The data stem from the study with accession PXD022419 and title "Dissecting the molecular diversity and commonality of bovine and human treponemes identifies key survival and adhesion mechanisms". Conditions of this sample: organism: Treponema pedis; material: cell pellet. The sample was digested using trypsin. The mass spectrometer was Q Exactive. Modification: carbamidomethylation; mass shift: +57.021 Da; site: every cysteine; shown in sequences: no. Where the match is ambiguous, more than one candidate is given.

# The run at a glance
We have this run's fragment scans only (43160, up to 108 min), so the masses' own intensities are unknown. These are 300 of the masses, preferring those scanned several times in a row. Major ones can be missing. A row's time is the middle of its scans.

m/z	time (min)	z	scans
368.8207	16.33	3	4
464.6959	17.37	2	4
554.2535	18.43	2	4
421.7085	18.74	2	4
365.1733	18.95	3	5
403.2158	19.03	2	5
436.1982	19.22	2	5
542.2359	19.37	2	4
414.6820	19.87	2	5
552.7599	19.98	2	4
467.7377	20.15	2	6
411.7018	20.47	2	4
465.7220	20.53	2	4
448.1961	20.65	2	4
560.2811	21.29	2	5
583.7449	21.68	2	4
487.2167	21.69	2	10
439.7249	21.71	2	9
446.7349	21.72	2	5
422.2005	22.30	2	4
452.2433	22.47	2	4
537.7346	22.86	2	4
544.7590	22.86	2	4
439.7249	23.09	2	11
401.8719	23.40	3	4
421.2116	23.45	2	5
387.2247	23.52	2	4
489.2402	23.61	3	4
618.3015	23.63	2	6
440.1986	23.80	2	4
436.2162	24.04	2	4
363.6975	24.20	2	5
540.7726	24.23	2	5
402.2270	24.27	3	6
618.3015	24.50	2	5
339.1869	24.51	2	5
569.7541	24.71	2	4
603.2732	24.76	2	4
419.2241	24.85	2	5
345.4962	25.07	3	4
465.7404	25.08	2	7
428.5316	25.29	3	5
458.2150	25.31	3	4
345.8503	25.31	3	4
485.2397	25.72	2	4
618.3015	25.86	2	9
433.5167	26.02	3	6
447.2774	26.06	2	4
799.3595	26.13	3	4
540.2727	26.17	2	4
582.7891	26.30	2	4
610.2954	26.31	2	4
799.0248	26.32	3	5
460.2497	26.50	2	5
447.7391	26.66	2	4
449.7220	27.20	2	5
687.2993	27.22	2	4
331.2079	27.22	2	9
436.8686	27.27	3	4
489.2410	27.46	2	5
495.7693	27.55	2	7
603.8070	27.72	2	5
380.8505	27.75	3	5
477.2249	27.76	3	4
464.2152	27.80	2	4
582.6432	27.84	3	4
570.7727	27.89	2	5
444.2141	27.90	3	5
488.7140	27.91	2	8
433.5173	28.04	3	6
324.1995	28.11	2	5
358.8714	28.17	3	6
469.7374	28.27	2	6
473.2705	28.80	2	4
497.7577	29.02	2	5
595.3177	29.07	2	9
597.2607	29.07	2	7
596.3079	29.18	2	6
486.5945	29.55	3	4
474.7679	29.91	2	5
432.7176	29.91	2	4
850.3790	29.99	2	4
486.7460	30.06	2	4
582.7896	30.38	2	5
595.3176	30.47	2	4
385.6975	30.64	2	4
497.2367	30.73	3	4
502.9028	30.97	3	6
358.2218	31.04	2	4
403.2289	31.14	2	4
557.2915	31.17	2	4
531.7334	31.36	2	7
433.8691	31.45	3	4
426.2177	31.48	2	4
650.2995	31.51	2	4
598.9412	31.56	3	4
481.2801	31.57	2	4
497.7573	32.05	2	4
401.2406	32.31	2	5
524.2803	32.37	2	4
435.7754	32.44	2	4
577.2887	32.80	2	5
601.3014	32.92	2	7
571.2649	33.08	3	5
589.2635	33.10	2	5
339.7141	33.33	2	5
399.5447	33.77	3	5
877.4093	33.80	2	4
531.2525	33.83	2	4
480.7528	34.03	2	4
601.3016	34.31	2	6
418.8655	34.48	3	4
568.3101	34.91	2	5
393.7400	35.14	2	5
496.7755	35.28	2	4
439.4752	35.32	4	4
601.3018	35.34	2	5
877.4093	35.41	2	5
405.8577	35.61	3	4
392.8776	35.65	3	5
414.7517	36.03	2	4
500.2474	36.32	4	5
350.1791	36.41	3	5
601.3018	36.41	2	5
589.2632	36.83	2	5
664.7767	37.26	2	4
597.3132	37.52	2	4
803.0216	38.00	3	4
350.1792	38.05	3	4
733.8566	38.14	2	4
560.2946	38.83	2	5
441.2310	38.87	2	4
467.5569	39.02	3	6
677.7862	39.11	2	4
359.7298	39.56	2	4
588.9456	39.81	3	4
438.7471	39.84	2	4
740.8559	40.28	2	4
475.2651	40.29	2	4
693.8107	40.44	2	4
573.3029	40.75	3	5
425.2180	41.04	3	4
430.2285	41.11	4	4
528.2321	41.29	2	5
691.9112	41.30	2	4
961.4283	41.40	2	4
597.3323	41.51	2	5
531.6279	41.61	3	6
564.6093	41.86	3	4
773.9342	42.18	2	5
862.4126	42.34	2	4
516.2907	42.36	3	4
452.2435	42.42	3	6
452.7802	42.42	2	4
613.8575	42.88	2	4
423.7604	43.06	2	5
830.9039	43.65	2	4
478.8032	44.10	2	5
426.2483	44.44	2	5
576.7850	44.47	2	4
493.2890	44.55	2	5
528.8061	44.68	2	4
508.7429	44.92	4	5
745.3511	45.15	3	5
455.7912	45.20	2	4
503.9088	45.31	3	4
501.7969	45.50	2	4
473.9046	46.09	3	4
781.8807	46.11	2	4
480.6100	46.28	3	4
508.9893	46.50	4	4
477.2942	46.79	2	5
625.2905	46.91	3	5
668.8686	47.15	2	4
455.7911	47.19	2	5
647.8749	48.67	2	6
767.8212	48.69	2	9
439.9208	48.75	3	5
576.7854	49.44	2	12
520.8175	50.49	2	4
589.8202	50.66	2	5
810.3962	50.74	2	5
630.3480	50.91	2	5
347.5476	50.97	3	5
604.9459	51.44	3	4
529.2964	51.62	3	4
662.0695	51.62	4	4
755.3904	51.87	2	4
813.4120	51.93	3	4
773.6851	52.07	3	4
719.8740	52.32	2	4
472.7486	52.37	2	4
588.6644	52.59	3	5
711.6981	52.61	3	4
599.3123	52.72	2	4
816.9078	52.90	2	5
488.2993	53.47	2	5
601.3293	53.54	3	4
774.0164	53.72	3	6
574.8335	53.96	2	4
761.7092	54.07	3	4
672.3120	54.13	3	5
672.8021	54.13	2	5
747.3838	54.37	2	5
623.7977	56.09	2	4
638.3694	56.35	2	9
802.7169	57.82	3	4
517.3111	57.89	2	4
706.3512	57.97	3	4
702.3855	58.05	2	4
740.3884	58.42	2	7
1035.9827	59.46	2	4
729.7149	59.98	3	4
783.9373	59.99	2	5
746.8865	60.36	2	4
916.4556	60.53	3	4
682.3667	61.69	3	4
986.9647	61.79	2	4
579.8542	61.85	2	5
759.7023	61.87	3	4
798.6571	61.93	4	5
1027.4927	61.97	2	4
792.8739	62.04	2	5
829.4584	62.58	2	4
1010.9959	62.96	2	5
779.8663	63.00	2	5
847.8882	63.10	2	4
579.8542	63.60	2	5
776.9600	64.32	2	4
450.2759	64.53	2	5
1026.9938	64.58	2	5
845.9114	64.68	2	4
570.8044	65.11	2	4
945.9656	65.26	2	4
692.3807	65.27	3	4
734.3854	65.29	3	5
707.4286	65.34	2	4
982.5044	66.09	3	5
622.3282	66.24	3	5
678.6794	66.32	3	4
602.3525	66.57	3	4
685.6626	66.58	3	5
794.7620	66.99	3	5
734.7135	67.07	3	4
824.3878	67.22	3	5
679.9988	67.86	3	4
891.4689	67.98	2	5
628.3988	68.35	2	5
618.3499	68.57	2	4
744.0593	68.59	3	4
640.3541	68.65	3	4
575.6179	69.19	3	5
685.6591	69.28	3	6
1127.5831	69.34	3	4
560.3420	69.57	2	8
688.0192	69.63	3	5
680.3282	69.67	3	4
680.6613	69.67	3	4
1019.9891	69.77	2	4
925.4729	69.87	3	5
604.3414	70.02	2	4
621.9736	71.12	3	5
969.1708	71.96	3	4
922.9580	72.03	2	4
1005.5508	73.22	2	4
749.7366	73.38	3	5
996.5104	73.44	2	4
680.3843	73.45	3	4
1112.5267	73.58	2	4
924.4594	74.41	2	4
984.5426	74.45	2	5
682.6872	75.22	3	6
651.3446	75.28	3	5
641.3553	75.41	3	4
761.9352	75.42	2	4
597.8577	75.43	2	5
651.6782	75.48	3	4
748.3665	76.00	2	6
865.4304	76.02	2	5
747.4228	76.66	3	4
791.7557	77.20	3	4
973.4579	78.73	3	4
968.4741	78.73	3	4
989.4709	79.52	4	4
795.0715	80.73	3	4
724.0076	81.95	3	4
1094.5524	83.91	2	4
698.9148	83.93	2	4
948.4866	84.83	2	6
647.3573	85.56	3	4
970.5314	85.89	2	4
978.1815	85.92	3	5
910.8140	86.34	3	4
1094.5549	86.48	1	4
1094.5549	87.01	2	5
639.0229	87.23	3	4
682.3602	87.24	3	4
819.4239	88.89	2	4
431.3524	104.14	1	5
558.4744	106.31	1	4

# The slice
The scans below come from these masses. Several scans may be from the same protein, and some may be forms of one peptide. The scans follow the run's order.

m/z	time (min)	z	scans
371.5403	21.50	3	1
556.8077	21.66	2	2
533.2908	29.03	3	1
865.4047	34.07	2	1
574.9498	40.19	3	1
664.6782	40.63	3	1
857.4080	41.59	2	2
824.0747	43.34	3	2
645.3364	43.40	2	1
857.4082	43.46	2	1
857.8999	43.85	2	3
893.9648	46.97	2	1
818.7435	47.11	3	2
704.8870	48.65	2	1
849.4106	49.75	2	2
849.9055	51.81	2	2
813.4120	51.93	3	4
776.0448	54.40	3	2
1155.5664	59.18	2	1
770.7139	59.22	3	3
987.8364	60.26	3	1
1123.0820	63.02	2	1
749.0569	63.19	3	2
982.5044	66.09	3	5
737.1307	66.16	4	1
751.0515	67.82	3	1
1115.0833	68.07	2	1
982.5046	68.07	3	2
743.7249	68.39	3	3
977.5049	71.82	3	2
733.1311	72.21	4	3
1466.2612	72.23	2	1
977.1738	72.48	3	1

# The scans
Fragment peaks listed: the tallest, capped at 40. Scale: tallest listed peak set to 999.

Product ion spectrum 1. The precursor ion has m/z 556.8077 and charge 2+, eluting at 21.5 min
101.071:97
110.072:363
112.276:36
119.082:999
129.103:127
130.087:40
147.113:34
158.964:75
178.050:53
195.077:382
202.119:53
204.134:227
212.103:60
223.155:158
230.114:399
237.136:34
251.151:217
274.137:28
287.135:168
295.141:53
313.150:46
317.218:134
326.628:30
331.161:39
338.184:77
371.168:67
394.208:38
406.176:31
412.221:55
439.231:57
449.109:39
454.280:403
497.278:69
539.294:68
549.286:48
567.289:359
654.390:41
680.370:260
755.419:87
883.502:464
Explained peaks: {"imm. Q": 101.07, "imm. H": 110.07, "y1-H2O+": 129.10, "y1-NH3+": 130.09, "y1+": 147.11, "a2+": 202.12, "y2+": 204.13, "b2-H2O+": 212.10, "int HI-CO": 223.16, "b2+": 230.11, "int VH": 237.14, "int HI": 251.15, "b3+": 287.14, "y3+": 317.22, "int GATT": 331.16, "int TVH": 338.18, "int TTVH": 439.23, "y4+": 454.28, "y10-H2O++": 497.28, "y6+": 654.39, "y9+": 883.50}
Sequence: TQGATTVHIGK
Confidence: 99%
Source protein: Flagellin (TPE_2205, S6A8Z3, Treponema pedis)

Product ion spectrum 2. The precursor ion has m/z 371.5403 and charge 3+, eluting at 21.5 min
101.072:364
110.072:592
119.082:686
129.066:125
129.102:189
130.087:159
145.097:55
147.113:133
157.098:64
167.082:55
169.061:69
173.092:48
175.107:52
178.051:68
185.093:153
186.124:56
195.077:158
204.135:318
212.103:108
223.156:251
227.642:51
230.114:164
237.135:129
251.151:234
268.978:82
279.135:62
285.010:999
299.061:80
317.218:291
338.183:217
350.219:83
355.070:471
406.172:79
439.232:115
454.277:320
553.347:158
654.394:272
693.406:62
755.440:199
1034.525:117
The same neutral mass as scan 1, at another charge and at about the same time. The peaks in common include scan 1's b2+, y1+, y2+, y3+, y4+ and y6+.
Explained peaks: {"imm. Q": 101.07, "imm. H": 110.07, "y1-H2O+": 129.10, "y1-NH3+": 130.09, "y1+": 147.11, "y2-H2O+": 186.12, "y2+": 204.14, "b2-H2O+": 212.10, "y4++": 227.64, "b2+": 230.11, "y3+": 317.22, "int TVH": 338.18, "int VHI": 350.22, "int TTVH": 439.23, "y4+": 454.28, "y5+": 553.35, "y6+": 654.39, "y7+": 755.44}
Sequence: TQGATTVHIGK
Confidence: 99%
Source protein: Flagellin (TPE_2205, S6A8Z3, Treponema pedis)

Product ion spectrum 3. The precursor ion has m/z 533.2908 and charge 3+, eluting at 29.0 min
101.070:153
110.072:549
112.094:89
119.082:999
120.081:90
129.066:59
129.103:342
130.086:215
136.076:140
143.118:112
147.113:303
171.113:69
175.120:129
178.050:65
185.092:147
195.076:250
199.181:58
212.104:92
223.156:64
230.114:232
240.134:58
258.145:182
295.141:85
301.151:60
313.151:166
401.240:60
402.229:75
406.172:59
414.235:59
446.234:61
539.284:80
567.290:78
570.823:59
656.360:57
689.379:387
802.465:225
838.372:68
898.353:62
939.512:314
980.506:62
Against scan 1, the neutral mass is about 485.25 Da heavier. Shared peaks include scan 1's b2+ and y1+. Shifted by that mass: scan 1's y2+ to 689.38 (y6+ here), y3+ to 802.47 (y7+ here), y4+ to 939.51 (y8+ here).
Explained peaks: {"imm. Q": 101.07, "imm. H": 110.07, "int GA": 129.07, "y1-H2O+": 129.10, "y1-NH3+": 130.09, "int IG-CO": 143.12, "y1+": 147.11, "int IG": 171.11, "b2-H2O+": 212.10, "b2+": 230.11, "y2-H2O+": 258.15, "int GKD": 301.15, "int IGKD": 414.24, "b9-H2O++": 446.23, "b11-NH3++": 539.28, "y12++": 656.36, "y6+": 689.38, "y7+": 802.47, "y8+": 939.51}
Sequence: TQGATTVHIGKDIEK
Confidence: 90%
Source protein: Flagellin (TPE_2205, S6A8Z3, Treponema pedis)

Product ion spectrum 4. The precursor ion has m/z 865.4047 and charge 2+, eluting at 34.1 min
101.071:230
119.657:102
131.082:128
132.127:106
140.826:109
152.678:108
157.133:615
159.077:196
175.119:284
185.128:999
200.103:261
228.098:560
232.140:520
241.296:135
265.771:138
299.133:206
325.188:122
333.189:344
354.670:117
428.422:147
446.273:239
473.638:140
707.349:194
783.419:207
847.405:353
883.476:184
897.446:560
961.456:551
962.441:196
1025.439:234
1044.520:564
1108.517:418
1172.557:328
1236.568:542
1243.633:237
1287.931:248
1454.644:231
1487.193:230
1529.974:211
Explained peaks: {"imm. Q": 101.07, "a2+": 157.13, "y1+": 175.12, "b2+": 185.13, "y2+": 232.14, "y3+": 333.19, "y4+": 446.27, "y6+": 707.35, "y8-CH4SO+": 847.41, "y9-CH4SO+": 961.46, "y10-CH4SO+": 1108.52}
Sequence: IASSAQFNGM[Oxidation]NM[Oxidation]LTGR
Confidence: 90%
Source protein: Flagellin (TPE_2205, S6A8Z3, Treponema pedis)

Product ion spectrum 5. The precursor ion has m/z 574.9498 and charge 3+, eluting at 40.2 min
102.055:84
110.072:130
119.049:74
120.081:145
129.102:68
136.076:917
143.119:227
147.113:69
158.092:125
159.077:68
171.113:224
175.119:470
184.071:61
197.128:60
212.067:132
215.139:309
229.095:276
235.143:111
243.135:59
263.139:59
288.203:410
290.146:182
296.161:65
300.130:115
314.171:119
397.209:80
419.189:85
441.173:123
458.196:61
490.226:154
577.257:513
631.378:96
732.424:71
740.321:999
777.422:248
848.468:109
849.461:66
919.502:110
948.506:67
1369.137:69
Explained peaks: {"a1+": 102.06, "imm. Y": 136.08, "int AV-CO": 143.12, "y1-NH3+": 158.09, "int AS": 159.08, "int AV": 171.11, "y1+": 175.12, "a2+": 215.14, "b2+": 243.14, "y2+": 290.15, "b3-H2O+": 296.16, "b3+": 314.17, "y3+": 419.19, "y4+": 490.23, "y5+": 577.26, "y6+": 740.32}
Sequence: ELAVQASNGIYSAEDR
Confidence: 99%
Source protein: Flagellin (TPE_2205, S6A8Z3, Treponema pedis)
Likely interfering peptide: NNAAGFAVDIR/2 at m/z 574.30, with b2+ 229.10, y2+ 288.20, b3+ 300.13, y7+ 777.42, y8+ 848.47, y9+ 919.50

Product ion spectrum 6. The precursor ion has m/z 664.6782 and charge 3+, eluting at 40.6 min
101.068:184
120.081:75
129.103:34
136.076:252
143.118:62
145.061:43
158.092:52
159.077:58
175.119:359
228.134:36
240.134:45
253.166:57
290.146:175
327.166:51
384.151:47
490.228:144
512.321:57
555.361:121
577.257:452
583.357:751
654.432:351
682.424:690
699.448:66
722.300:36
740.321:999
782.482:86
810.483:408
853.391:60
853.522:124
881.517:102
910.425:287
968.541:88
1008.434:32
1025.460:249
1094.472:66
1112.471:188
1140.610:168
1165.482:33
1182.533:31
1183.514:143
Compared with scan 5, this peptide measures about 269.19 Da heavier. The peaks in common include that scan's y1+, y2+, y4+, y5+ and y6+. Moved by the same mass: that scan's b2+ to 512.32 (b4+ here), b3+ to 583.36 (b5+ here).
Explained peaks: {"imm. Y": 136.08, "y1-NH3+": 158.09, "int AS": 159.08, "y1+": 175.12, "int VQ": 228.13, "b2-NH3+": 253.17, "y2+": 290.15, "y4+": 490.23, "b4+": 512.32, "a5+": 555.36, "y5+": 577.26, "b5+": 583.36, "a6+": 654.43, "b6+": 682.42, "y6-H2O+": 722.30, "y6+": 740.32, "a7+": 782.48, "b7+": 810.48, "a8+": 853.52, "b8+": 881.52, "y8+": 910.43, "b9+": 968.54, "y10-NH3+": 1094.47, "y11+": 1182.53}
Sequence: IRELAVQASNGIYSAEDR
Confidence: 99%
Source protein: Flagellin (TPE_2205, S6A8Z3, Treponema pedis)

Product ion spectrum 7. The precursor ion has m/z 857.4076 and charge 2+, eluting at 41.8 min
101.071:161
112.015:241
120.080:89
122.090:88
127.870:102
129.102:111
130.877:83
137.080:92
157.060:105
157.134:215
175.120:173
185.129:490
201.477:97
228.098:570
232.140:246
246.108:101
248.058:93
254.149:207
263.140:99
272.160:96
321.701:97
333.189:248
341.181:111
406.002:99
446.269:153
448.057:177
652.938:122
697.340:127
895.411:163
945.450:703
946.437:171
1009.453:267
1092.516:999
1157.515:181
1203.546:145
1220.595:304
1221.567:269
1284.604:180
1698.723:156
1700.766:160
Compared with scan 4, this peptide measures about 15.99 Da lighter. Shared peaks include that scan's b2+, y1+, y2+, y3+ and y4+.
Explained peaks: {"imm. Q": 101.07, "imm. F": 120.08, "a2+": 157.13, "y1+": 175.12, "b2+": 185.13, "int ASS-H2O": 228.10, "y2+": 232.14, "int ASS": 246.11, "b3-H2O+": 254.15, "b3+": 272.16, "y3+": 333.19, "b4-H2O+": 341.18, "y4+": 446.27, "y8+": 895.41, "y9-CH4SO+": 945.45, "y9+": 1009.45, "y11+": 1284.60}
Sequence: IASSAQFNGM[Oxidation]NMLTGR
Confidence: 60%
Next best: IASSAQFNGMNM[Oxidation]LTGR (35%)
Source protein: Flagellin (TPE_2205, S6A8Z3, Treponema pedis)

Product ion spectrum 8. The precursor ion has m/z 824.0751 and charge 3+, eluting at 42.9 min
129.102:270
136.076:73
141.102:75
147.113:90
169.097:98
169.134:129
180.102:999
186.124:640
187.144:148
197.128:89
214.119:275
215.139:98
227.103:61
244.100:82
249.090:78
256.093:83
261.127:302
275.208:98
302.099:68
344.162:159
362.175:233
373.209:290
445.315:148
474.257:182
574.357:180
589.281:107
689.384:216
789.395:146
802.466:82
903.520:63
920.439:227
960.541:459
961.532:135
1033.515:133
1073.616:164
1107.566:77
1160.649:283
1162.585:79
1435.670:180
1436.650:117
Explained peaks: {"y1-H2O+": 129.10, "y1+": 147.11, "b2-CH4SO+": 197.13, "b2+": 261.13, "y2+": 275.21, "int DEG": 302.10, "b3-H2O+": 344.16, "b3+": 362.18, "y4+": 445.32, "y5+": 574.36, "y6+": 689.38, "y7+": 802.47, "y8+": 903.52, "y9+": 960.54, "y10+": 1073.62, "y11+": 1160.65}
Sequence: IM[Oxidation]TIETADSANM[Oxidation]SIGTIDEGLKK
Confidence: 99%
Source protein: Flagellin (TPE_2205, S6A8Z3, Treponema pedis)
Likely interfering peptide: NVGSEEIMSIDTPEK/2 at m/z 824.89, with b2+ 214.12, y3+ 373.21, y4+ 474.26, y5+ 589.28, y7+ 789.40, y8+ 920.44, y13+ 1435.67

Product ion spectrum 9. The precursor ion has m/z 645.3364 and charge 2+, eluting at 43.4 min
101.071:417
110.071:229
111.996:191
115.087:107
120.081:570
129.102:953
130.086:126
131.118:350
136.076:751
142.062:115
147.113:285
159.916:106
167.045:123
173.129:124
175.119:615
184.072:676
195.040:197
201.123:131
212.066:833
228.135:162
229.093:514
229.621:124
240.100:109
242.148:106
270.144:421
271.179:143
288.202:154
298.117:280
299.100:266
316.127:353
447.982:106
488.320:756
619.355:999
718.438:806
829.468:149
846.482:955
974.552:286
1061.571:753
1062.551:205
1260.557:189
Explained peaks: {"imm. Q": 101.07, "int SL-CO": 173.13, "y1+": 175.12, "int SL": 201.12, "b2-NH3+": 212.07, "int QV": 228.14, "b2+": 229.09, "y2-NH3+": 271.18, "y2+": 288.20, "b3-H2O+": 298.12, "b3-NH3+": 299.10, "b3+": 316.13, "y4+": 488.32, "y5+": 619.36, "y6+": 718.44, "y7-NH3+": 829.47, "y7+": 846.48, "y8+": 974.55, "y9+": 1061.57}
Sequence: NNSQQVMSLLR
Confidence: 99%
Source protein: Flagellin (TPE_2205, S6A8Z3, Treponema pedis)

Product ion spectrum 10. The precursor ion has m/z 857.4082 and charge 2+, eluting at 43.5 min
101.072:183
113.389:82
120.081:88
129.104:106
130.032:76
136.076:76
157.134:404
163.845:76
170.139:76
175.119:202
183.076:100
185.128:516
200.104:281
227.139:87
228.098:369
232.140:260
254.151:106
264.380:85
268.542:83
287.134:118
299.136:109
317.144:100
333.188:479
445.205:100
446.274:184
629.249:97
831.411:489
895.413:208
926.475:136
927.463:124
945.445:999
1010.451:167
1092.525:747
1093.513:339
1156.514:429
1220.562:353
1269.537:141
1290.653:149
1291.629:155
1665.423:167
Relative to scan 4, this peptide measures about 15.99 Da lighter. The peaks in common include that scan's b2+, y1+, y2+, y3+ and y4+.
Explained peaks: {"imm. Q": 101.07, "imm. F": 120.08, "a2+": 157.13, "y1+": 175.12, "b2+": 185.13, "y2+": 232.14, "b3-H2O+": 254.15, "int SAQ": 287.13, "int ASSA": 317.14, "y3+": 333.19, "y4+": 446.27, "y8-CH4SO+": 831.41, "y8+": 895.41, "y10-CH4SO+": 1092.53, "y10+": 1156.51, "y12-CH4SO+": 1291.63}
Sequence: IASSAQFNGM[Oxidation]NMLTGR
Confidence: 60%
Next best: IASSAQFNGMNM[Oxidation]LTGR (25%)
Source protein: Flagellin (TPE_2205, S6A8Z3, Treponema pedis)

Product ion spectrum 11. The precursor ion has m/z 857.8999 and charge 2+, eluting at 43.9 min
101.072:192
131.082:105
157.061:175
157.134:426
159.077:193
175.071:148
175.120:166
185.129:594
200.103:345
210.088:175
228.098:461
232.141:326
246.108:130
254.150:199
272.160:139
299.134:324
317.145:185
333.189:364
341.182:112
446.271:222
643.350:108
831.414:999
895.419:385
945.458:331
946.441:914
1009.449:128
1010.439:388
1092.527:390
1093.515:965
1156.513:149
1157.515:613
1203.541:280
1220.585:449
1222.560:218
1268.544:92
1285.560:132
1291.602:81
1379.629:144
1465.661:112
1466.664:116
Relative to scan 4, the neutral mass is about 15.01 Da lighter. The peaks in common include scan 4's b2+, y1+, y2+, y3+ and y4+.
Explained peaks: {"imm. Q": 101.07, "a2+": 157.13, "y1+": 175.12, "b2+": 185.13, "int ASS-H2O": 228.10, "y2+": 232.14, "int ASS": 246.11, "b3-H2O+": 254.15, "b3+": 272.16, "int ASSA": 317.15, "y3+": 333.19, "b4-H2O+": 341.18, "y4+": 446.27, "y8-CH4SO+": 831.41, "y8+": 895.42, "y9-CH4SO+": 946.44, "y9+": 1010.44, "y10-CH4SO+": 1093.52, "y10+": 1157.52, "y11-NH3+": 1268.54, "y11+": 1285.56, "b14-H2O+": 1465.66, "y14-CH4SO+": 1466.66}
Sequence: IASSAQFN[Deamidated]GM[Oxidation]NMLTGR
Confidence: 60%
Next best: IASSAQFN[Deamidated]GMNM[Oxidation]LTGR (35%)
Source protein: Flagellin (TPE_2205, S6A8Z3, Treponema pedis)

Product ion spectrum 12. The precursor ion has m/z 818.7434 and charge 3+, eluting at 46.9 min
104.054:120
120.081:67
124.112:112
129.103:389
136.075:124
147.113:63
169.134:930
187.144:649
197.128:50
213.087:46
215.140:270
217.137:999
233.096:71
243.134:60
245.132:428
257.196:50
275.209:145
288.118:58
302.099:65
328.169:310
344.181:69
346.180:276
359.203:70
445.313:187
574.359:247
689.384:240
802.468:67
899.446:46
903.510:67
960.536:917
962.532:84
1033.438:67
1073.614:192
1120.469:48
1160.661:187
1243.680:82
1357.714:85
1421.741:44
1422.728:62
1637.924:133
Compared with scan 8, this peptide measures about 16.00 Da lighter. Recurring here: scan 8's y4+, y5+, y6+, y7+, y8+, y9+, y10+ and y11+. Shifted by that mass: that scan's b2+ to 245.13, b3+ to 346.18.
Explained peaks: {"imm. M": 104.05, "y1-H2O+": 129.10, "y1+": 147.11, "int TI-CO": 187.14, "int TI-H2O": 197.13, "int TI": 215.14, "a2+": 217.14, "int MT": 233.10, "int IE": 243.13, "b2+": 245.13, "y2-H2O+": 257.20, "y2+": 275.21, "int TAD": 288.12, "int DEG": 302.10, "b3-H2O+": 328.17, "int TIE": 344.18, "b3+": 346.18, "y4+": 445.31, "y5+": 574.36, "y6+": 689.38, "y7+": 802.47, "y8+": 903.51, "y9+": 960.54, "y10+": 1073.61, "y11+": 1160.66, "y13+": 1421.74}
Sequence: IMTIETADSANM[Oxidation]SIGTIDEGLKK
Confidence: 99%
Source protein: Flagellin (TPE_2205, S6A8Z3, Treponema pedis)

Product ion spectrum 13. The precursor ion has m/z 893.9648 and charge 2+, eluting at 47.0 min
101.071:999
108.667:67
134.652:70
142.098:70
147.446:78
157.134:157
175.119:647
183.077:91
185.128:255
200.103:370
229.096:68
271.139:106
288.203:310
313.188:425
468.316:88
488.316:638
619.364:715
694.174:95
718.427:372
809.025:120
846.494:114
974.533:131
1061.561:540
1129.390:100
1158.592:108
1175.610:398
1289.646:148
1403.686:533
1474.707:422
Compared with scan 9, the neutral mass is about 497.26 Da heavier. The peaks in common include scan 9's y1+, y2+, y4+, y5+, y6+, y7+, y8+ and y9+.
Explained peaks: {"imm. Q": 101.07, "a2+": 157.13, "y1+": 175.12, "b2+": 185.13, "int AQ": 200.10, "int AQA": 271.14, "y2+": 288.20, "b3+": 313.19, "y4+": 488.32, "y5+": 619.36, "y6+": 718.43, "y7+": 846.49, "y8+": 974.53, "y9+": 1061.56, "y10-NH3+": 1158.59, "y10+": 1175.61, "y11+": 1289.65, "y12+": 1403.69}
Sequence: LAQANNNSQQVMSLLR
Confidence: 99%
Source protein: Flagellin (TPE_2205, S6A8Z3, Treponema pedis)

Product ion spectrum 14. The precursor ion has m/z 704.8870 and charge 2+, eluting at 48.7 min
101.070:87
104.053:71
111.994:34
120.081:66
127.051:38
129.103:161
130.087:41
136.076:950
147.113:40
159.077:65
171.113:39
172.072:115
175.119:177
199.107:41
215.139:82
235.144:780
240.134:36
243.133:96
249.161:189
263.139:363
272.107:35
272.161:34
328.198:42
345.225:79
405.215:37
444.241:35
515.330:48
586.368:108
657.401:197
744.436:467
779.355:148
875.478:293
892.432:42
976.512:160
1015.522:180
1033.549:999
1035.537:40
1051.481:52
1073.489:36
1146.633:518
Explained peaks: {"imm. M": 104.05, "imm. Y": 136.08, "int GT": 159.08, "int IG": 171.11, "y1+": 175.12, "a2+": 235.14, "b2+": 263.14, "int IGT": 272.16, "y3-NH3+": 328.20, "y3+": 345.23, "y5+": 515.33, "y6+": 586.37, "y7+": 657.40, "y8+": 744.44, "y9+": 875.48, "y11+": 1033.55, "y12+": 1146.63}
Sequence: VYIGTMSAAAVGIR
Confidence: 99%
Source protein: Flagellin (TPE_2205, S6A8Z3, Treponema pedis)

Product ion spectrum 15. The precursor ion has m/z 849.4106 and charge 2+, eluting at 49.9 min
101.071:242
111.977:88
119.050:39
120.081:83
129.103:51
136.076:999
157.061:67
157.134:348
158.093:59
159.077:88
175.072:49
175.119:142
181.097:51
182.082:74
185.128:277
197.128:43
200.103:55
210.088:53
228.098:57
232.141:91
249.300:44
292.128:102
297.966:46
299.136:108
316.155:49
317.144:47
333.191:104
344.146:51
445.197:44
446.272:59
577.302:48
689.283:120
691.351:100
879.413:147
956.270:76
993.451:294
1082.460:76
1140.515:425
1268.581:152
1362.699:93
Relative to scan 4, the neutral mass is about 31.99 Da lighter. Recurring here: that scan's b2+, y1+, y2+, y3+ and y4+.
Explained peaks: {"imm. Q": 101.07, "imm. F": 120.08, "int SS-H2O": 157.06, "a2+": 157.13, "y1-NH3+": 158.09, "int AS": 159.08, "int SS": 175.07, "y1+": 175.12, "b2+": 185.13, "int AQ": 200.10, "y2+": 232.14, "y3-NH3+": 316.16, "int ASSA": 317.14, "y3+": 333.19, "y4+": 446.27, "y5+": 577.30, "y6+": 691.35, "y8+": 879.41, "y9+": 993.45, "y10+": 1140.52, "y11+": 1268.58}
Sequence: IASSAQFNGMNMLTGR
Confidence: 99%
Source protein: Flagellin (TPE_2205, S6A8Z3, Treponema pedis)

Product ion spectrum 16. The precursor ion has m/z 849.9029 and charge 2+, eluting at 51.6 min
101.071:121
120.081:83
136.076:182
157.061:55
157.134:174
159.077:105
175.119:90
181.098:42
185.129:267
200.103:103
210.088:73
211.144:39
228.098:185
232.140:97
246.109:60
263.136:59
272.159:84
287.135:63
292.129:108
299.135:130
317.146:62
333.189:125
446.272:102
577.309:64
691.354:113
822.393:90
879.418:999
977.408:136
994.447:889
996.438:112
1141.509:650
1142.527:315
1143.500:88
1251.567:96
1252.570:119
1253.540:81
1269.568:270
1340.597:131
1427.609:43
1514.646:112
Compared with scan 15, the neutral mass is about 0.98 Da heavier. The peaks in common include that scan's b2+, y1+, y2+, y3+, y4+, y5+, y6+ and y8+. Shifted by that mass: that scan's y9+ to 994.45, y10+ to 1141.51, y11+ to 1269.57.
Explained peaks: {"imm. Q": 101.07, "imm. F": 120.08, "a2+": 157.13, "int AS": 159.08, "y1+": 175.12, "b2+": 185.13, "int AQ": 200.10, "int ASS-H2O": 228.10, "y2+": 232.14, "int ASS": 246.11, "b3+": 272.16, "int SAQ": 287.14, "int ASSA": 317.15, "y3+": 333.19, "y4+": 446.27, "y5+": 577.31, "y6+": 691.35, "y7+": 822.39, "y8+": 879.42, "y9-NH3+": 977.41, "y9+": 994.45, "y10+": 1141.51, "y11-H2O+": 1251.57, "y11-NH3+": 1252.57, "b12+": 1253.54, "y11+": 1269.57, "y12+": 1340.60, "y14+": 1514.65}
Sequence: IASSAQFN[Deamidated]GMNMLTGR
Confidence: 99%
Source protein: Flagellin (TPE_2205, S6A8Z3, Treponema pedis)

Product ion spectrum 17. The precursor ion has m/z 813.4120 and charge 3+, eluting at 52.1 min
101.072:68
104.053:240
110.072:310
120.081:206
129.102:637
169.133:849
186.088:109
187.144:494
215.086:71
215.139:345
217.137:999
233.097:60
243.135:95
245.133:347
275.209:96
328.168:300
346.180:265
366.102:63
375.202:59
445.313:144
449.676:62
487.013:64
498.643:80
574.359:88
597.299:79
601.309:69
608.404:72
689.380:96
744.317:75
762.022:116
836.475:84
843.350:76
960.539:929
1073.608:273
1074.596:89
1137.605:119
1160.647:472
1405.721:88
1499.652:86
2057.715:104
Compared with scan 12, this peptide measures about 15.99 Da lighter. Recurring here: scan 12's b3+, y2+, y4+, y5+, y6+, y9+, y10+ and y11+. Moved by the same mass: that scan's y13+ to 1405.72.
Explained peaks: {"imm. M": 104.05, "y1-H2O+": 129.10, "int AN": 186.09, "int TI-CO": 187.14, "int MT-H2O": 215.09, "int TI": 215.14, "a2+": 217.14, "int MT": 233.10, "int IE": 243.14, "b2+": 245.13, "y2+": 275.21, "b3-H2O+": 328.17, "b3+": 346.18, "y4+": 445.31, "y5+": 574.36, "y6+": 689.38, "y9+": 960.54, "y10+": 1073.61, "y11+": 1160.65, "y13+": 1405.72}
Sequence: IMTIETADSANMSIGTIDEGLKK
Confidence: 90%
Source protein: Flagellin (TPE_2205, S6A8Z3, Treponema pedis)

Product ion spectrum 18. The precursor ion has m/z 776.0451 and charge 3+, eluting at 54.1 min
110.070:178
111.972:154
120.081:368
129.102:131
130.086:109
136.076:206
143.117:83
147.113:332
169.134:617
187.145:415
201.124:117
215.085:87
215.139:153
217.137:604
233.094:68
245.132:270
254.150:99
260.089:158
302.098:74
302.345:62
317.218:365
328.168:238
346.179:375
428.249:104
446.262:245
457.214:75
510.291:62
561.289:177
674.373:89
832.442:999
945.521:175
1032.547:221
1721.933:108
Relative to scan 12, this peptide measures about 128.09 Da lighter. Shared peaks include that scan's b2+, b3+ and y1+. Moved by the same mass: that scan's y4+ to 317.22 (y3+ here), y5+ to 446.26 (y4+ here), y6+ to 561.29 (y5+ here), y7+ to 674.37 (y6+ here), y9+ to 832.44 (y8+ here).
Explained peaks: {"y1-H2O+": 129.10, "y1-NH3+": 130.09, "y1+": 147.11, "int TI-CO": 187.15, "int SI": 201.12, "int MT-H2O": 215.09, "int TI": 215.14, "a2+": 217.14, "int MT": 233.09, "b2+": 245.13, "int DEG": 302.10, "y3+": 317.22, "b3-H2O+": 328.17, "b3+": 346.18, "y4-H2O+": 428.25, "y4+": 446.26, "y5+": 561.29, "y6+": 674.37, "y8+": 832.44, "y9+": 945.52, "y10+": 1032.55}
Sequence: IMTIETADSANM[Oxidation]SIGTIDEGLK
Confidence: 90%
Source protein: Flagellin (TPE_2205, S6A8Z3, Treponema pedis)

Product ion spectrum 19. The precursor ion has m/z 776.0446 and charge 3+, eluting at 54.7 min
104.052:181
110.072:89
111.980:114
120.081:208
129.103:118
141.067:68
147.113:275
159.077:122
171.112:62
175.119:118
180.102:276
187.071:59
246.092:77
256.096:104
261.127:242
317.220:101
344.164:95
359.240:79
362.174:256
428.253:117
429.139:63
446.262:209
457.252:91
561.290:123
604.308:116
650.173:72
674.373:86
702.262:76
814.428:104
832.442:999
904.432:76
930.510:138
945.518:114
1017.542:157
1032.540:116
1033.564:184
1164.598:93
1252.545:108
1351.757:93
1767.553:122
The same precursor as scan 18. A modification may sit on another residue here, which would move the fragments between the two sites. The peaks in common include scan 18's y1+, y3+, y4+, y5+, y6+, y8+ and y9+.
Explained peaks: {"imm. M": 104.05, "y1-H2O+": 129.10, "int SA-H2O": 141.07, "y1+": 147.11, "int SA": 159.08, "int IG": 171.11, "int AD": 187.07, "int NM": 246.09, "b2+": 261.13, "y3+": 317.22, "b3-H2O+": 344.16, "b3+": 362.17, "y4-H2O+": 428.25, "y4+": 446.26, "b4-H2O+": 457.25, "y5+": 561.29, "b5+": 604.31, "y6+": 674.37, "y8-H2O+": 814.43, "y8+": 832.44, "y9+": 945.52}
Sequence: IM[Oxidation]TIETADSANMSIGTIDEGLK
Confidence: 99%
Source protein: Flagellin (TPE_2205, S6A8Z3, Treponema pedis)

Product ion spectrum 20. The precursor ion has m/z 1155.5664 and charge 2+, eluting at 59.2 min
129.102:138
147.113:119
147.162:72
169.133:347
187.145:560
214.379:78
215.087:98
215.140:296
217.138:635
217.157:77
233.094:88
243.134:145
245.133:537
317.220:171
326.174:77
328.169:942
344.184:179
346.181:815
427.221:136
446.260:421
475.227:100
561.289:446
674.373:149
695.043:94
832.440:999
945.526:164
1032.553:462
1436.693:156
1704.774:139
Relative to scan 19, the neutral mass is about 15.99 Da lighter. The peaks in common include scan 19's y1+, y3+, y4+, y5+, y6+, y8+ and y9+. Moved by the same mass: that scan's b2+ to 245.13, b3+ to 346.18.
Explained peaks: {"y1-H2O+": 129.10, "y1+": 147.11, "int TI-CO": 187.15, "int MT-H2O": 215.09, "int TI": 215.14, "a2+": 217.14, "int MT": 233.09, "int IE": 243.13, "b2+": 245.13, "y3+": 317.22, "int TIE-H2O": 326.17, "b3-H2O+": 328.17, "int TIE": 344.18, "b3+": 346.18, "y4+": 446.26, "y5+": 561.29, "y6+": 674.37, "y8+": 832.44, "y9+": 945.53, "y10+": 1032.55}
Sequence: IMTIETADSANMSIGTIDEGLK
Confidence: 90%
Source protein: Flagellin (TPE_2205, S6A8Z3, Treponema pedis)

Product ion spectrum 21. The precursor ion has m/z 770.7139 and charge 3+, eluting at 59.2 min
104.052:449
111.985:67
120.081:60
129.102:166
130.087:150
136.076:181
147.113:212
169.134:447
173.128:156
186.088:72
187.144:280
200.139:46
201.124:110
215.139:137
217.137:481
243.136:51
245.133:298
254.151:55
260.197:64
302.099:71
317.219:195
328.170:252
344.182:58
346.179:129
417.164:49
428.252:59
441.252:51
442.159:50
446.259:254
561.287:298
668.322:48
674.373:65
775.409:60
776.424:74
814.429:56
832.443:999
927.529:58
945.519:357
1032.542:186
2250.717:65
Same neutral mass as scan 20, at another charge and at about the same time. Recurring here: scan 20's b3+, y1+, y3+, y4+, y5+, y6+, y8+ and y9+.
Explained peaks: {"imm. M": 104.05, "y1-H2O+": 129.10, "y1-NH3+": 130.09, "y1+": 147.11, "int SI-CO": 173.13, "int AN": 186.09, "int TI-CO": 187.14, "int SI": 201.12, "int TI": 215.14, "a2+": 217.14, "int IE": 243.14, "b2+": 245.13, "y2+": 260.20, "int DEG": 302.10, "y3+": 317.22, "b3-H2O+": 328.17, "int TIE": 344.18, "b3+": 346.18, "int ETAD": 417.16, "y4-H2O+": 428.25, "b4-H2O+": 441.25, "y4+": 446.26, "y5+": 561.29, "y6+": 674.37, "y8-H2O+": 814.43, "y8+": 832.44, "y9+": 945.52}
Sequence: IMTIETADSANMSIGTIDEGLK
Confidence: 99%
Source protein: Flagellin (TPE_2205, S6A8Z3, Treponema pedis)

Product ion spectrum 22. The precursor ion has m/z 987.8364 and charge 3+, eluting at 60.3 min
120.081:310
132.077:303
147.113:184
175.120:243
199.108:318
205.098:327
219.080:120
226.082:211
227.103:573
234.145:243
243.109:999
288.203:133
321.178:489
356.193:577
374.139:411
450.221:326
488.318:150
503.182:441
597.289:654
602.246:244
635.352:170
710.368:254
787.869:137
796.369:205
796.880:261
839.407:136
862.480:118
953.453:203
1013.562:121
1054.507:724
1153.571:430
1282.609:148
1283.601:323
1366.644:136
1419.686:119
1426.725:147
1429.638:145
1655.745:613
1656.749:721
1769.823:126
Against scan 13, this peptide measures about 1174.57 Da heavier. The peaks in common include that scan's y1+, y2+ and y4+.
Explained peaks: {"y1+": 175.12, "b2-NH3+": 226.08, "b2+": 243.11, "y2+": 288.20, "b3+": 356.19, "y4+": 488.32, "y5+": 635.35, "y7+": 862.48, "y12+": 1419.69}
Sequence: NQILSNTGIAM[Oxidation]LAQANNNSQQVM[Oxidation]SLLR
Confidence: 90%
Source protein: Flagellin (TPE_2205, S6A8Z3, Treponema pedis)
Likely interfering peptide: FGLPEM[Oxidation]EVTNEIFESSK/2 at m/z 986.97, with y1+ 147.11, b2+ 205.10, y2+ 234.15, y3+ 321.18, y4+ 450.22, y5+ 597.29, y6+ 710.37, y8+ 953.45, y9+ 1054.51, y10+ 1153.57, y11+ 1282.61, y14+ 1655.75

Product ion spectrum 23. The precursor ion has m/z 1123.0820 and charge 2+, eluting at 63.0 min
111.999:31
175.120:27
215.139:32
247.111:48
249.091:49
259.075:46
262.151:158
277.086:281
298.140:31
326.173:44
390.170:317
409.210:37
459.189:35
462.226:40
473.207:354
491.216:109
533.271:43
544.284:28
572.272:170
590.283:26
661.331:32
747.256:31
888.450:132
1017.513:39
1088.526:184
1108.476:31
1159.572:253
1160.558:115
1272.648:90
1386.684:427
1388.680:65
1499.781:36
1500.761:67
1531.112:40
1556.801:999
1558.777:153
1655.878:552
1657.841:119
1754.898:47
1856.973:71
Explained peaks: {"y1+": 175.12, "int LT": 215.14, "a2+": 249.09, "b2-H2O+": 259.08, "y2+": 262.15, "b2+": 277.09, "b3-CH4SO+": 326.17, "b3+": 390.17, "y4+": 462.23, "b4-H2O+": 473.21, "b4+": 491.22, "y5+": 533.27, "b5-H2O+": 572.27, "b5+": 590.28, "y6+": 661.33, "y8+": 888.45, "y9+": 1017.51, "y10+": 1088.53, "y11+": 1159.57, "y12+": 1272.65, "y13+": 1386.68, "y14+": 1499.78, "y15+": 1556.80, "y16+": 1655.88}
Sequence: M[Oxidation]ELTVVGINIAAENLQAAESR
Confidence: 99%
Source protein: Flagellin (TPE_2205, S6A8Z3, Treponema pedis)

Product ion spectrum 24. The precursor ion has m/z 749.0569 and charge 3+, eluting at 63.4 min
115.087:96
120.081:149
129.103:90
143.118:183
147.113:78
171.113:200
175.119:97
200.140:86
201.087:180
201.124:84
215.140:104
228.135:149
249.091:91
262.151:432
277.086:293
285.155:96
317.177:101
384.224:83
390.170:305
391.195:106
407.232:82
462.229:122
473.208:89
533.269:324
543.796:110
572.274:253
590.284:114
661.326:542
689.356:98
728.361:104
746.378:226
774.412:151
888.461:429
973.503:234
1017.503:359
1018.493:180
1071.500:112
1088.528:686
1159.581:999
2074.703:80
The same neutral mass as scan 23, at another charge and at about the same time. Recurring here: that scan's y2+, y4+, y5+, y6+, y8+, y9+, y10+ and y11+.
Explained peaks: {"int GI-CO": 143.12, "int GI": 171.11, "y1+": 175.12, "int IN-CO": 200.14, "int AE": 201.09, "int TV": 201.12, "int LT": 215.14, "int IN": 228.14, "a2+": 249.09, "y2+": 262.15, "b2+": 277.09, "int GIN": 285.16, "int VGIN": 384.22, "b3+": 390.17, "y3+": 391.20, "y4+": 462.23, "b4-H2O+": 473.21, "y5+": 533.27, "b5-H2O+": 572.27, "b5+": 590.28, "y6+": 661.33, "b6+": 689.36, "b7-H2O+": 728.36, "b7+": 746.38, "y7+": 774.41, "y8+": 888.46, "b9+": 973.50, "y9+": 1017.50, "y10-NH3+": 1071.50, "y10+": 1088.53, "y11+": 1159.58}
Sequence: M[Oxidation]ELTVVGINIAAENLQAAESR
Confidence: 99%
Source protein: Flagellin (TPE_2205, S6A8Z3, Treponema pedis)

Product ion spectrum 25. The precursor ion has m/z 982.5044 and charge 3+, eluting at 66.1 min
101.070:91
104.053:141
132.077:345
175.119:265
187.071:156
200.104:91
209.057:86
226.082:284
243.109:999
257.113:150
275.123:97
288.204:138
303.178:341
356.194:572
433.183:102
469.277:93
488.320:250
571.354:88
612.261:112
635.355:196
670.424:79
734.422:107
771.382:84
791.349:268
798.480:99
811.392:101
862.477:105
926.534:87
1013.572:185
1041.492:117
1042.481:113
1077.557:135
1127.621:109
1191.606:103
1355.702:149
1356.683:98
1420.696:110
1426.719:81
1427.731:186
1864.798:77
Against scan 22, the neutral mass is about 16.00 Da lighter. The peaks in common include scan 22's b2+, b3+, y1+, y2+, y4+, y5+ and y7+.
Explained peaks: {"imm. Q": 101.07, "imm. M": 104.05, "y1+": 175.12, "int AQ": 200.10, "b2-NH3+": 226.08, "b2+": 243.11, "y2+": 288.20, "b3+": 356.19, "b4+": 469.28, "y4+": 488.32, "y5-CH4SO+": 571.35, "y5+": 635.36, "y6-CH4SO+": 670.42, "y6+": 734.42, "y7-CH4SO+": 798.48, "b8-NH3+": 811.39, "y7+": 862.48, "y9-CH4SO+": 1013.57, "y10-CH4SO+": 1127.62, "y10+": 1191.61, "y12-CH4SO+": 1355.70}
Sequence: NQILSNTGIAMLAQANNNSQQVM[Oxidation]SLLR
Confidence: 90%
Source protein: Flagellin (TPE_2205, S6A8Z3, Treponema pedis)

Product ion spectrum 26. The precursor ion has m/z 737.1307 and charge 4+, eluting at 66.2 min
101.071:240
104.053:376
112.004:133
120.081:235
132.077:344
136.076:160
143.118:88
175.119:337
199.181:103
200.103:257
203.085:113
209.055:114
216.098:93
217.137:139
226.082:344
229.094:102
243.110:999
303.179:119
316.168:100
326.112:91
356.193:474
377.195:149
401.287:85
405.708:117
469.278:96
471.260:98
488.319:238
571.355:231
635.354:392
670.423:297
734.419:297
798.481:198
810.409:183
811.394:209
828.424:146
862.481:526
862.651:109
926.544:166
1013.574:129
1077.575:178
The same neutral mass as scan 25, in a different charge state and at about the same time. Shared peaks include that scan's b2+, b3+, b4+, y1+, y4+, y5+, y6+ and y7+.
Explained peaks: {"imm. Q": 101.07, "imm. M": 104.05, "y1+": 175.12, "int AQ": 200.10, "int AM": 203.09, "int NT": 216.10, "b2-NH3+": 226.08, "int NN": 229.09, "b2+": 243.11, "int IAM": 316.17, "b3+": 356.19, "y3+": 401.29, "b4+": 469.28, "y4+": 488.32, "y5-CH4SO+": 571.36, "y5+": 635.35, "y6-CH4SO+": 670.42, "y6+": 734.42, "y7-CH4SO+": 798.48, "b8-H2O+": 810.41, "b8-NH3+": 811.39, "b8+": 828.42, "y7+": 862.48, "y8-CH4SO+": 926.54, "y9-CH4SO+": 1013.57, "y9+": 1077.58}
Sequence: NQILSNTGIAMLAQANNNSQQVM[Oxidation]SLLR
Confidence: 90%
Source protein: Flagellin (TPE_2205, S6A8Z3, Treponema pedis)

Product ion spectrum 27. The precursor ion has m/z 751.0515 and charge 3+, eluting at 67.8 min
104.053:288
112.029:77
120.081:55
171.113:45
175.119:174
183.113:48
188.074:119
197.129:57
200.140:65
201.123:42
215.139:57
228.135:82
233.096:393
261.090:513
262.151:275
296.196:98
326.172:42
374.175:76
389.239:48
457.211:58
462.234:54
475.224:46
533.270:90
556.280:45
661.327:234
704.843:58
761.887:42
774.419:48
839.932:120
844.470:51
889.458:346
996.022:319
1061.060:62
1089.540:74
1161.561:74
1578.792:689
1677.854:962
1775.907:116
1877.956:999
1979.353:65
Against scan 23, this peptide measures about 5.98 Da heavier. Recurring here: scan 23's y1+, y2+, y4+, y5+ and y6+.
Explained peaks: {"imm. M": 104.05, "int GI": 171.11, "y1+": 175.12, "int TV-H2O": 183.11, "int LT-H2O": 197.13, "int IN-CO": 200.14, "int TV": 201.12, "int LT": 215.14, "int IN": 228.14, "a2+": 233.10, "b2+": 261.09, "y2+": 262.15, "b3+": 374.18, "b4-H2O+": 457.21, "y4+": 462.23, "b4+": 475.22, "y5+": 533.27, "b5-H2O+": 556.28, "y6+": 661.33, "y13++": 704.84, "y7+": 774.42, "y19++": 996.02, "y15+": 1578.79, "y16+": 1677.85, "y18+": 1877.96}
Sequence: MELTVVGINIAAENLQAAESR and a sodium ion in place of a proton (+21.982 Da), position not fixed by the fragments
Confidence: 90%
Source protein: Flagellin (TPE_2205, S6A8Z3, Treponema pedis)

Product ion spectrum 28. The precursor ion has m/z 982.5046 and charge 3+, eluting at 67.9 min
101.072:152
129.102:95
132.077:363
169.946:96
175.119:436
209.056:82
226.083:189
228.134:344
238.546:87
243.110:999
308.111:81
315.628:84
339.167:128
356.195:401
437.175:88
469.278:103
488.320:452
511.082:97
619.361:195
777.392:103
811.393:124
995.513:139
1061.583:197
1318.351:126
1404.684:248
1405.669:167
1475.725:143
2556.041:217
The same precursor as scan 25, but 2 min later. A modification may sit on another residue here, which would move the fragments between the two sites. The peaks in common include that scan's b2+, b3+, b4+, y1+ and y4+.
Explained peaks: {"imm. Q": 101.07, "y1+": 175.12, "b2-NH3+": 226.08, "int QV": 228.13, "b2+": 243.11, "b3-NH3+": 339.17, "b3+": 356.20, "b4+": 469.28, "y4+": 488.32, "y5+": 619.36, "b8-NH3+": 811.39, "b10-NH3+": 995.51, "y9+": 1061.58}
Sequence: NQILSNTGIAM[Oxidation]LAQANNNSQQVMSLLR
Confidence: 90%
Source protein: Flagellin (TPE_2205, S6A8Z3, Treponema pedis)

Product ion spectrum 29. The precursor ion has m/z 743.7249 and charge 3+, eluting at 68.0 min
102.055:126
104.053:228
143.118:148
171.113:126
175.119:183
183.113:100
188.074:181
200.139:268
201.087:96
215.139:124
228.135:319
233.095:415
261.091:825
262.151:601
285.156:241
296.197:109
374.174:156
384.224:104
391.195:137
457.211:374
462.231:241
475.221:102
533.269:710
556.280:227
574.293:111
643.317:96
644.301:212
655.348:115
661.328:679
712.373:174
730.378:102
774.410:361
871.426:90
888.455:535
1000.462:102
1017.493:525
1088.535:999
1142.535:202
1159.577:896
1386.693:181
Relative to scan 24, this peptide measures about 16.00 Da lighter. The peaks in common include that scan's y4+, y5+, y6+, y7+, y8+, y9+, y10+ and y11+. Moved by the same mass: scan 24's b2+ to 261.09, b3+ to 374.17, b5+ to 574.29, b7+ to 730.38.
Explained peaks: {"imm. E": 102.06, "imm. M": 104.05, "int GI-CO": 143.12, "int GI": 171.11, "y1+": 175.12, "int IN-CO": 200.14, "int AE": 201.09, "int LT": 215.14, "int IN": 228.14, "a2+": 233.10, "b2+": 261.09, "y2+": 262.15, "int GIN": 285.16, "b3+": 374.17, "int VGIN": 384.22, "y3+": 391.20, "b4-H2O+": 457.21, "y4+": 462.23, "b4+": 475.22, "y5+": 533.27, "b5-H2O+": 556.28, "b5+": 574.29, "y6-H2O+": 643.32, "y6-NH3+": 644.30, "b6-H2O+": 655.35, "y6+": 661.33, "b7-H2O+": 712.37, "b7+": 730.38, "y7+": 774.41, "y8-NH3+": 871.43, "y8+": 888.46, "y9-NH3+": 1000.46, "y9+": 1017.49, "y10+": 1088.54, "y11-NH3+": 1142.54, "y11+": 1159.58, "y13+": 1386.69}
Sequence: MELTVVGINIAAENLQAAESR
Confidence: 99%
Source protein: Flagellin (TPE_2205, S6A8Z3, Treponema pedis)

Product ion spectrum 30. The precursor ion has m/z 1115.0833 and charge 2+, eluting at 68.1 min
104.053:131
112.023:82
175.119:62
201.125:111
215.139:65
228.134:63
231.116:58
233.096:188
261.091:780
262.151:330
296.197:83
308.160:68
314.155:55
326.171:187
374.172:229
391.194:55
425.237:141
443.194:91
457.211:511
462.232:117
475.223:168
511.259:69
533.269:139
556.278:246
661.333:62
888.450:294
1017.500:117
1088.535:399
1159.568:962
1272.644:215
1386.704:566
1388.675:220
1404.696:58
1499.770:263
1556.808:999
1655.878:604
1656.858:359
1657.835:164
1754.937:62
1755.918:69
Same neutral mass as scan 29, in a different charge state and at about the same time. The peaks in common include that scan's y4+, y5+, y6+, y8+, y9+, y10+, y11+ and y13+.
Explained peaks: {"imm. M": 104.05, "y1+": 175.12, "int TV": 201.13, "int LT": 215.14, "int IN": 228.13, "a2+": 233.10, "b2+": 261.09, "y2+": 262.15, "b3+": 374.17, "y3+": 391.19, "b4-H2O+": 457.21, "y4+": 462.23, "b4+": 475.22, "y5+": 533.27, "b5-H2O+": 556.28, "y6+": 661.33, "y8+": 888.45, "y9+": 1017.50, "y10+": 1088.54, "y11+": 1159.57, "y12+": 1272.64, "y13+": 1386.70, "y14+": 1499.77, "y15+": 1556.81, "y16+": 1655.88, "y17+": 1754.94}
Sequence: MELTVVGINIAAENLQAAESR
Confidence: 99%
Source protein: Flagellin (TPE_2205, S6A8Z3, Treponema pedis)

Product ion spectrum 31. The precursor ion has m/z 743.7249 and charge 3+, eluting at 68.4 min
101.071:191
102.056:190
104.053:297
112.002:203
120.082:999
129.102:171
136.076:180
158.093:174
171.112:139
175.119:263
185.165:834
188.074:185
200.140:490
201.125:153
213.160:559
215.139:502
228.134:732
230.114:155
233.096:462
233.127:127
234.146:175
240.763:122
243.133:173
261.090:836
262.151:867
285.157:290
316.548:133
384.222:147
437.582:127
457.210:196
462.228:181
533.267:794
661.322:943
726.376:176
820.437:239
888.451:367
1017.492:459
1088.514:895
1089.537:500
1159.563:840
Same precursor as scan 29 and at about the same time. Shared peaks include scan 29's y2+, y4+, y5+, y6+, y8+, y9+, y10+ and y11+.
Explained peaks: {"imm. Q": 101.07, "imm. E": 102.06, "imm. M": 104.05, "y1-NH3+": 158.09, "int GI": 171.11, "y1+": 175.12, "int IN-CO": 200.14, "int TV": 201.13, "int LT": 215.14, "int IN": 228.13, "a2+": 233.10, "int EL": 243.13, "b2+": 261.09, "y2+": 262.15, "int GIN": 285.16, "int VGIN": 384.22, "b4-H2O+": 457.21, "y4+": 462.23, "y5+": 533.27, "y6+": 661.32, "y8+": 888.45, "y9+": 1017.49, "y10+": 1088.51, "y11+": 1159.56}
Sequence: MELTVVGINIAAENLQAAESR
Confidence: 99%
Source protein: Flagellin (TPE_2205, S6A8Z3, Treponema pedis)

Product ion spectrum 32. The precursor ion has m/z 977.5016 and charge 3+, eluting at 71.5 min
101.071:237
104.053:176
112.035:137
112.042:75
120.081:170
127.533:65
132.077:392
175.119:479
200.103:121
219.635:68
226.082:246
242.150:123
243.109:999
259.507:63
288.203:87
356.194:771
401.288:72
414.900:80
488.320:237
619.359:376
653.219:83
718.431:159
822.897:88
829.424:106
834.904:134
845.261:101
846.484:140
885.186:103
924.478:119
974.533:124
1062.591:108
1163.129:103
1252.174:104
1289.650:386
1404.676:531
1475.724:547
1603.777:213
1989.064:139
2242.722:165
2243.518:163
Against scan 25, this peptide measures about 15.01 Da lighter. The peaks in common include scan 25's b2+, b3+, y1+, y2+ and y4+.
Explained peaks: {"imm. Q": 101.07, "imm. M": 104.05, "y1+": 175.12, "int AQ": 200.10, "b2-NH3+": 226.08, "int QI": 242.15, "b2+": 243.11, "y2+": 288.20, "b3+": 356.19, "y3+": 401.29, "y4+": 488.32, "y5+": 619.36, "y6+": 718.43, "y7+": 846.48, "b9-NH3+": 924.48, "y8+": 974.53, "y11+": 1289.65, "y12+": 1404.68, "y13+": 1475.72, "y14+": 1603.78}
Sequence: NQILSNTGIAMLAQAN[Deamidated]NNSQQVMSLLR
Confidence: 90%
Source protein: Flagellin (TPE_2205, S6A8Z3, Treponema pedis)

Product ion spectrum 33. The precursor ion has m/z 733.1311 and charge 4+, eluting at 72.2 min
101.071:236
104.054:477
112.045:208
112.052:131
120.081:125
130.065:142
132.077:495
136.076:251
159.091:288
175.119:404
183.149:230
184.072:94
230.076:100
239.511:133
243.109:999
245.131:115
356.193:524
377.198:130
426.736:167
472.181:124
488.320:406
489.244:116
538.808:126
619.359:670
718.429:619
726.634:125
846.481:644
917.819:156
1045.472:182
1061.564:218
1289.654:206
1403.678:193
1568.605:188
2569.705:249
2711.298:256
Relative to scan 32, this peptide measures about 0.99 Da lighter. The peaks in common include that scan's b2+, b3+, y1+, y4+, y5+, y6+, y7+ and y11+.
Explained peaks: {"imm. Q": 101.07, "imm. M": 104.05, "y1+": 175.12, "b2+": 243.11, "int ML": 245.13, "b3+": 356.19, "y4+": 488.32, "y5+": 619.36, "y6+": 718.43, "y7+": 846.48, "y9+": 1061.56, "y11+": 1289.65}
Sequence: NQILSNTGIAMLAQANNNSQQVMSLLR
Confidence: 90%
Source protein: Flagellin (TPE_2205, S6A8Z3, Treponema pedis)

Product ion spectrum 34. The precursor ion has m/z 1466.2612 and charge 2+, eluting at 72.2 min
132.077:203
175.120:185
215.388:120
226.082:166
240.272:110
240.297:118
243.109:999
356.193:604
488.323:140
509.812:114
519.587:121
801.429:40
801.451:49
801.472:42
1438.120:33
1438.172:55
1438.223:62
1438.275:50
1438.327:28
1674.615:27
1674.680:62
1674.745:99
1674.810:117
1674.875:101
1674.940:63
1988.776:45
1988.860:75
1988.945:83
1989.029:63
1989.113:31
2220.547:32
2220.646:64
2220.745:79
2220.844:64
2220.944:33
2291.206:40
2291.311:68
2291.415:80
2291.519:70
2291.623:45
Explained peaks: {"y1+": 175.12, "b2-NH3+": 226.08, "b2+": 243.11, "b3+": 356.19, "y4+": 488.32, "y18+": 1989.03}
Sequence: NQILSNTGIAMLAQANNNSQQVMSLLR as its M+2 isotope
Confidence: 60%
Source protein: Flagellin (TPE_2205, S6A8Z3, Treponema pedis), if the peptide is right

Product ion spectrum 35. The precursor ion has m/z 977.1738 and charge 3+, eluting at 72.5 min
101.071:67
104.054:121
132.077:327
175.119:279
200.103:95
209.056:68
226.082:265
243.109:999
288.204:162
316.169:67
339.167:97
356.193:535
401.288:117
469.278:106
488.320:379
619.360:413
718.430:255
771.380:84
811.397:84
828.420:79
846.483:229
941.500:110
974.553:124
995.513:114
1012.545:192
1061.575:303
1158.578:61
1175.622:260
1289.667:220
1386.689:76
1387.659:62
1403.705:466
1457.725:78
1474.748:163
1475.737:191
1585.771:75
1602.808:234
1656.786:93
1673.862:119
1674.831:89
The same neutral mass as scan 33, in a different charge state and at about the same time. Recurring here: scan 33's b3+, y1+, y4+, y5+, y6+, y7+, y9+ and y11+.
Explained peaks: {"imm. Q": 101.07, "imm. M": 104.05, "y1+": 175.12, "int AQ": 200.10, "b2-NH3+": 226.08, "b2+": 243.11, "y2+": 288.20, "int IAM": 316.17, "b3-NH3+": 339.17, "b3+": 356.19, "y3+": 401.29, "b4+": 469.28, "y4+": 488.32, "y5+": 619.36, "y6+": 718.43, "b8-NH3+": 811.40, "b8+": 828.42, "y7+": 846.48, "b9+": 941.50, "y8+": 974.55, "b10-NH3+": 995.51, "b10+": 1012.55, "y9+": 1061.58, "y10+": 1175.62, "y11+": 1289.67, "y12-NH3+": 1386.69, "y12+": 1403.71, "y13-NH3+": 1457.73, "y13+": 1474.75, "y14-NH3+": 1585.77, "y14+": 1602.81}
Sequence: NQILSNTGIAMLAQANNNSQQVMSLLR
Confidence: 99%
Source protein: Flagellin (TPE_2205, S6A8Z3, Treponema pedis)

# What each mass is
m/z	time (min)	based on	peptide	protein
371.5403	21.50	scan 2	TQGATTVHIGK	Flagellin (S6A8Z3)
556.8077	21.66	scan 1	TQGATTVHIGK	Flagellin (S6A8Z3)
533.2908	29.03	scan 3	TQGATTVHIGKDIEK	Flagellin (S6A8Z3)
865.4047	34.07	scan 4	IASSAQFNGM[Oxidation]NM[Oxidation]LTGR	Flagellin (S6A8Z3)
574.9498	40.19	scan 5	ELAVQASNGIYSAEDR	Flagellin (S6A8Z3)
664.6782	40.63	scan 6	IRELAVQASNGIYSAEDR	Flagellin (S6A8Z3)
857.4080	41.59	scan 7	IASSAQFNGM[Oxidation]NMLTGR (site uncertain)	Flagellin (S6A8Z3)
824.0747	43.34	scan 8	IM[Oxidation]TIETADSANM[Oxidation]SIGTIDEGLKK	Flagellin (S6A8Z3)
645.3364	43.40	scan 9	NNSQQVMSLLR	Flagellin (S6A8Z3)
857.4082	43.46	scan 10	IASSAQFNGM[Oxidation]NMLTGR (site uncertain)	Flagellin (S6A8Z3)
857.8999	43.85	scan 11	IASSAQFN[Deamidated]GM[Oxidation]NMLTGR (site uncertain)	Flagellin (S6A8Z3)
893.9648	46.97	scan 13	LAQANNNSQQVMSLLR	Flagellin (S6A8Z3)
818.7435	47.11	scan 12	IMTIETADSANM[Oxidation]SIGTIDEGLKK	Flagellin (S6A8Z3)
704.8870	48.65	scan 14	VYIGTMSAAAVGIR	Flagellin (S6A8Z3)
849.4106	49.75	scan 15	IASSAQFNGMNMLTGR	Flagellin (S6A8Z3)
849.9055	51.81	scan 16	IASSAQFN[Deamidated]GMNMLTGR	Flagellin (S6A8Z3)
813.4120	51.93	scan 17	IMTIETADSANMSIGTIDEGLKK	Flagellin (S6A8Z3)
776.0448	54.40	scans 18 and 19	IM[Oxidation]TIETADSANMSIGTIDEGLK	Flagellin (S6A8Z3)
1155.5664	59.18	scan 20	IMTIETADSANMSIGTIDEGLK	Flagellin (S6A8Z3)
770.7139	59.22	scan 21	IMTIETADSANMSIGTIDEGLK	Flagellin (S6A8Z3)
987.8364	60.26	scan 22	NQILSNTGIAM[Oxidation]LAQANNNSQQVM[Oxidation]SLLR	Flagellin (S6A8Z3)
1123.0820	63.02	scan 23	M[Oxidation]ELTVVGINIAAENLQAAESR	Flagellin (S6A8Z3)
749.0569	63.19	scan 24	M[Oxidation]ELTVVGINIAAENLQAAESR	Flagellin (S6A8Z3)
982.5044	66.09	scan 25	NQILSNTGIAMLAQANNNSQQVM[Oxidation]SLLR	Flagellin (S6A8Z3)
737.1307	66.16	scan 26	NQILSNTGIAMLAQANNNSQQVM[Oxidation]SLLR	Flagellin (S6A8Z3)
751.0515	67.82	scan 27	MELTVVGINIAAENLQAAESR with a sodium ion in place of a proton (+21.982 Da) (unlocalised)	Flagellin (S6A8Z3)
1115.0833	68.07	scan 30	MELTVVGINIAAENLQAAESR	Flagellin (S6A8Z3)
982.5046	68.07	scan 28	NQILSNTGIAM[Oxidation]LAQANNNSQQVMSLLR	Flagellin (S6A8Z3)
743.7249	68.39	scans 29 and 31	MELTVVGINIAAENLQAAESR	Flagellin (S6A8Z3)
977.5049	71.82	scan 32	NQILSNTGIAMLAQAN[Deamidated]NNSQQVMSLLR	Flagellin (S6A8Z3)
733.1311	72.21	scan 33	NQILSNTGIAMLAQANNNSQQVMSLLR	Flagellin (S6A8Z3)
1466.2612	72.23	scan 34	NQILSNTGIAMLAQANNNSQQVMSLLR as its M+2 isotope (uncertain)	Flagellin (S6A8Z3), if the peptide is right
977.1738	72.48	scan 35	NQILSNTGIAMLAQANNNSQQVMSLLR	Flagellin (S6A8Z3)

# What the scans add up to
- Scans 1, 2, 3, 4, 5, 6, 7, 8, 9, 10, 11, 12, 13, 14, 15, 16, 17, 18, 19, 20, 21, 22, 23, 24, 25, 26, 27, 28, 29, 30, 31, 32, 33 and 35: 12 peptides of Flagellin (TPE_2205, S6A8Z3, Treponema pedis). These scans cover residues 9-23, 84-101, 118-133, 161-174, 181-203, 218-238 and 254-280 of its 280 residues. Scan 34 may belong here too.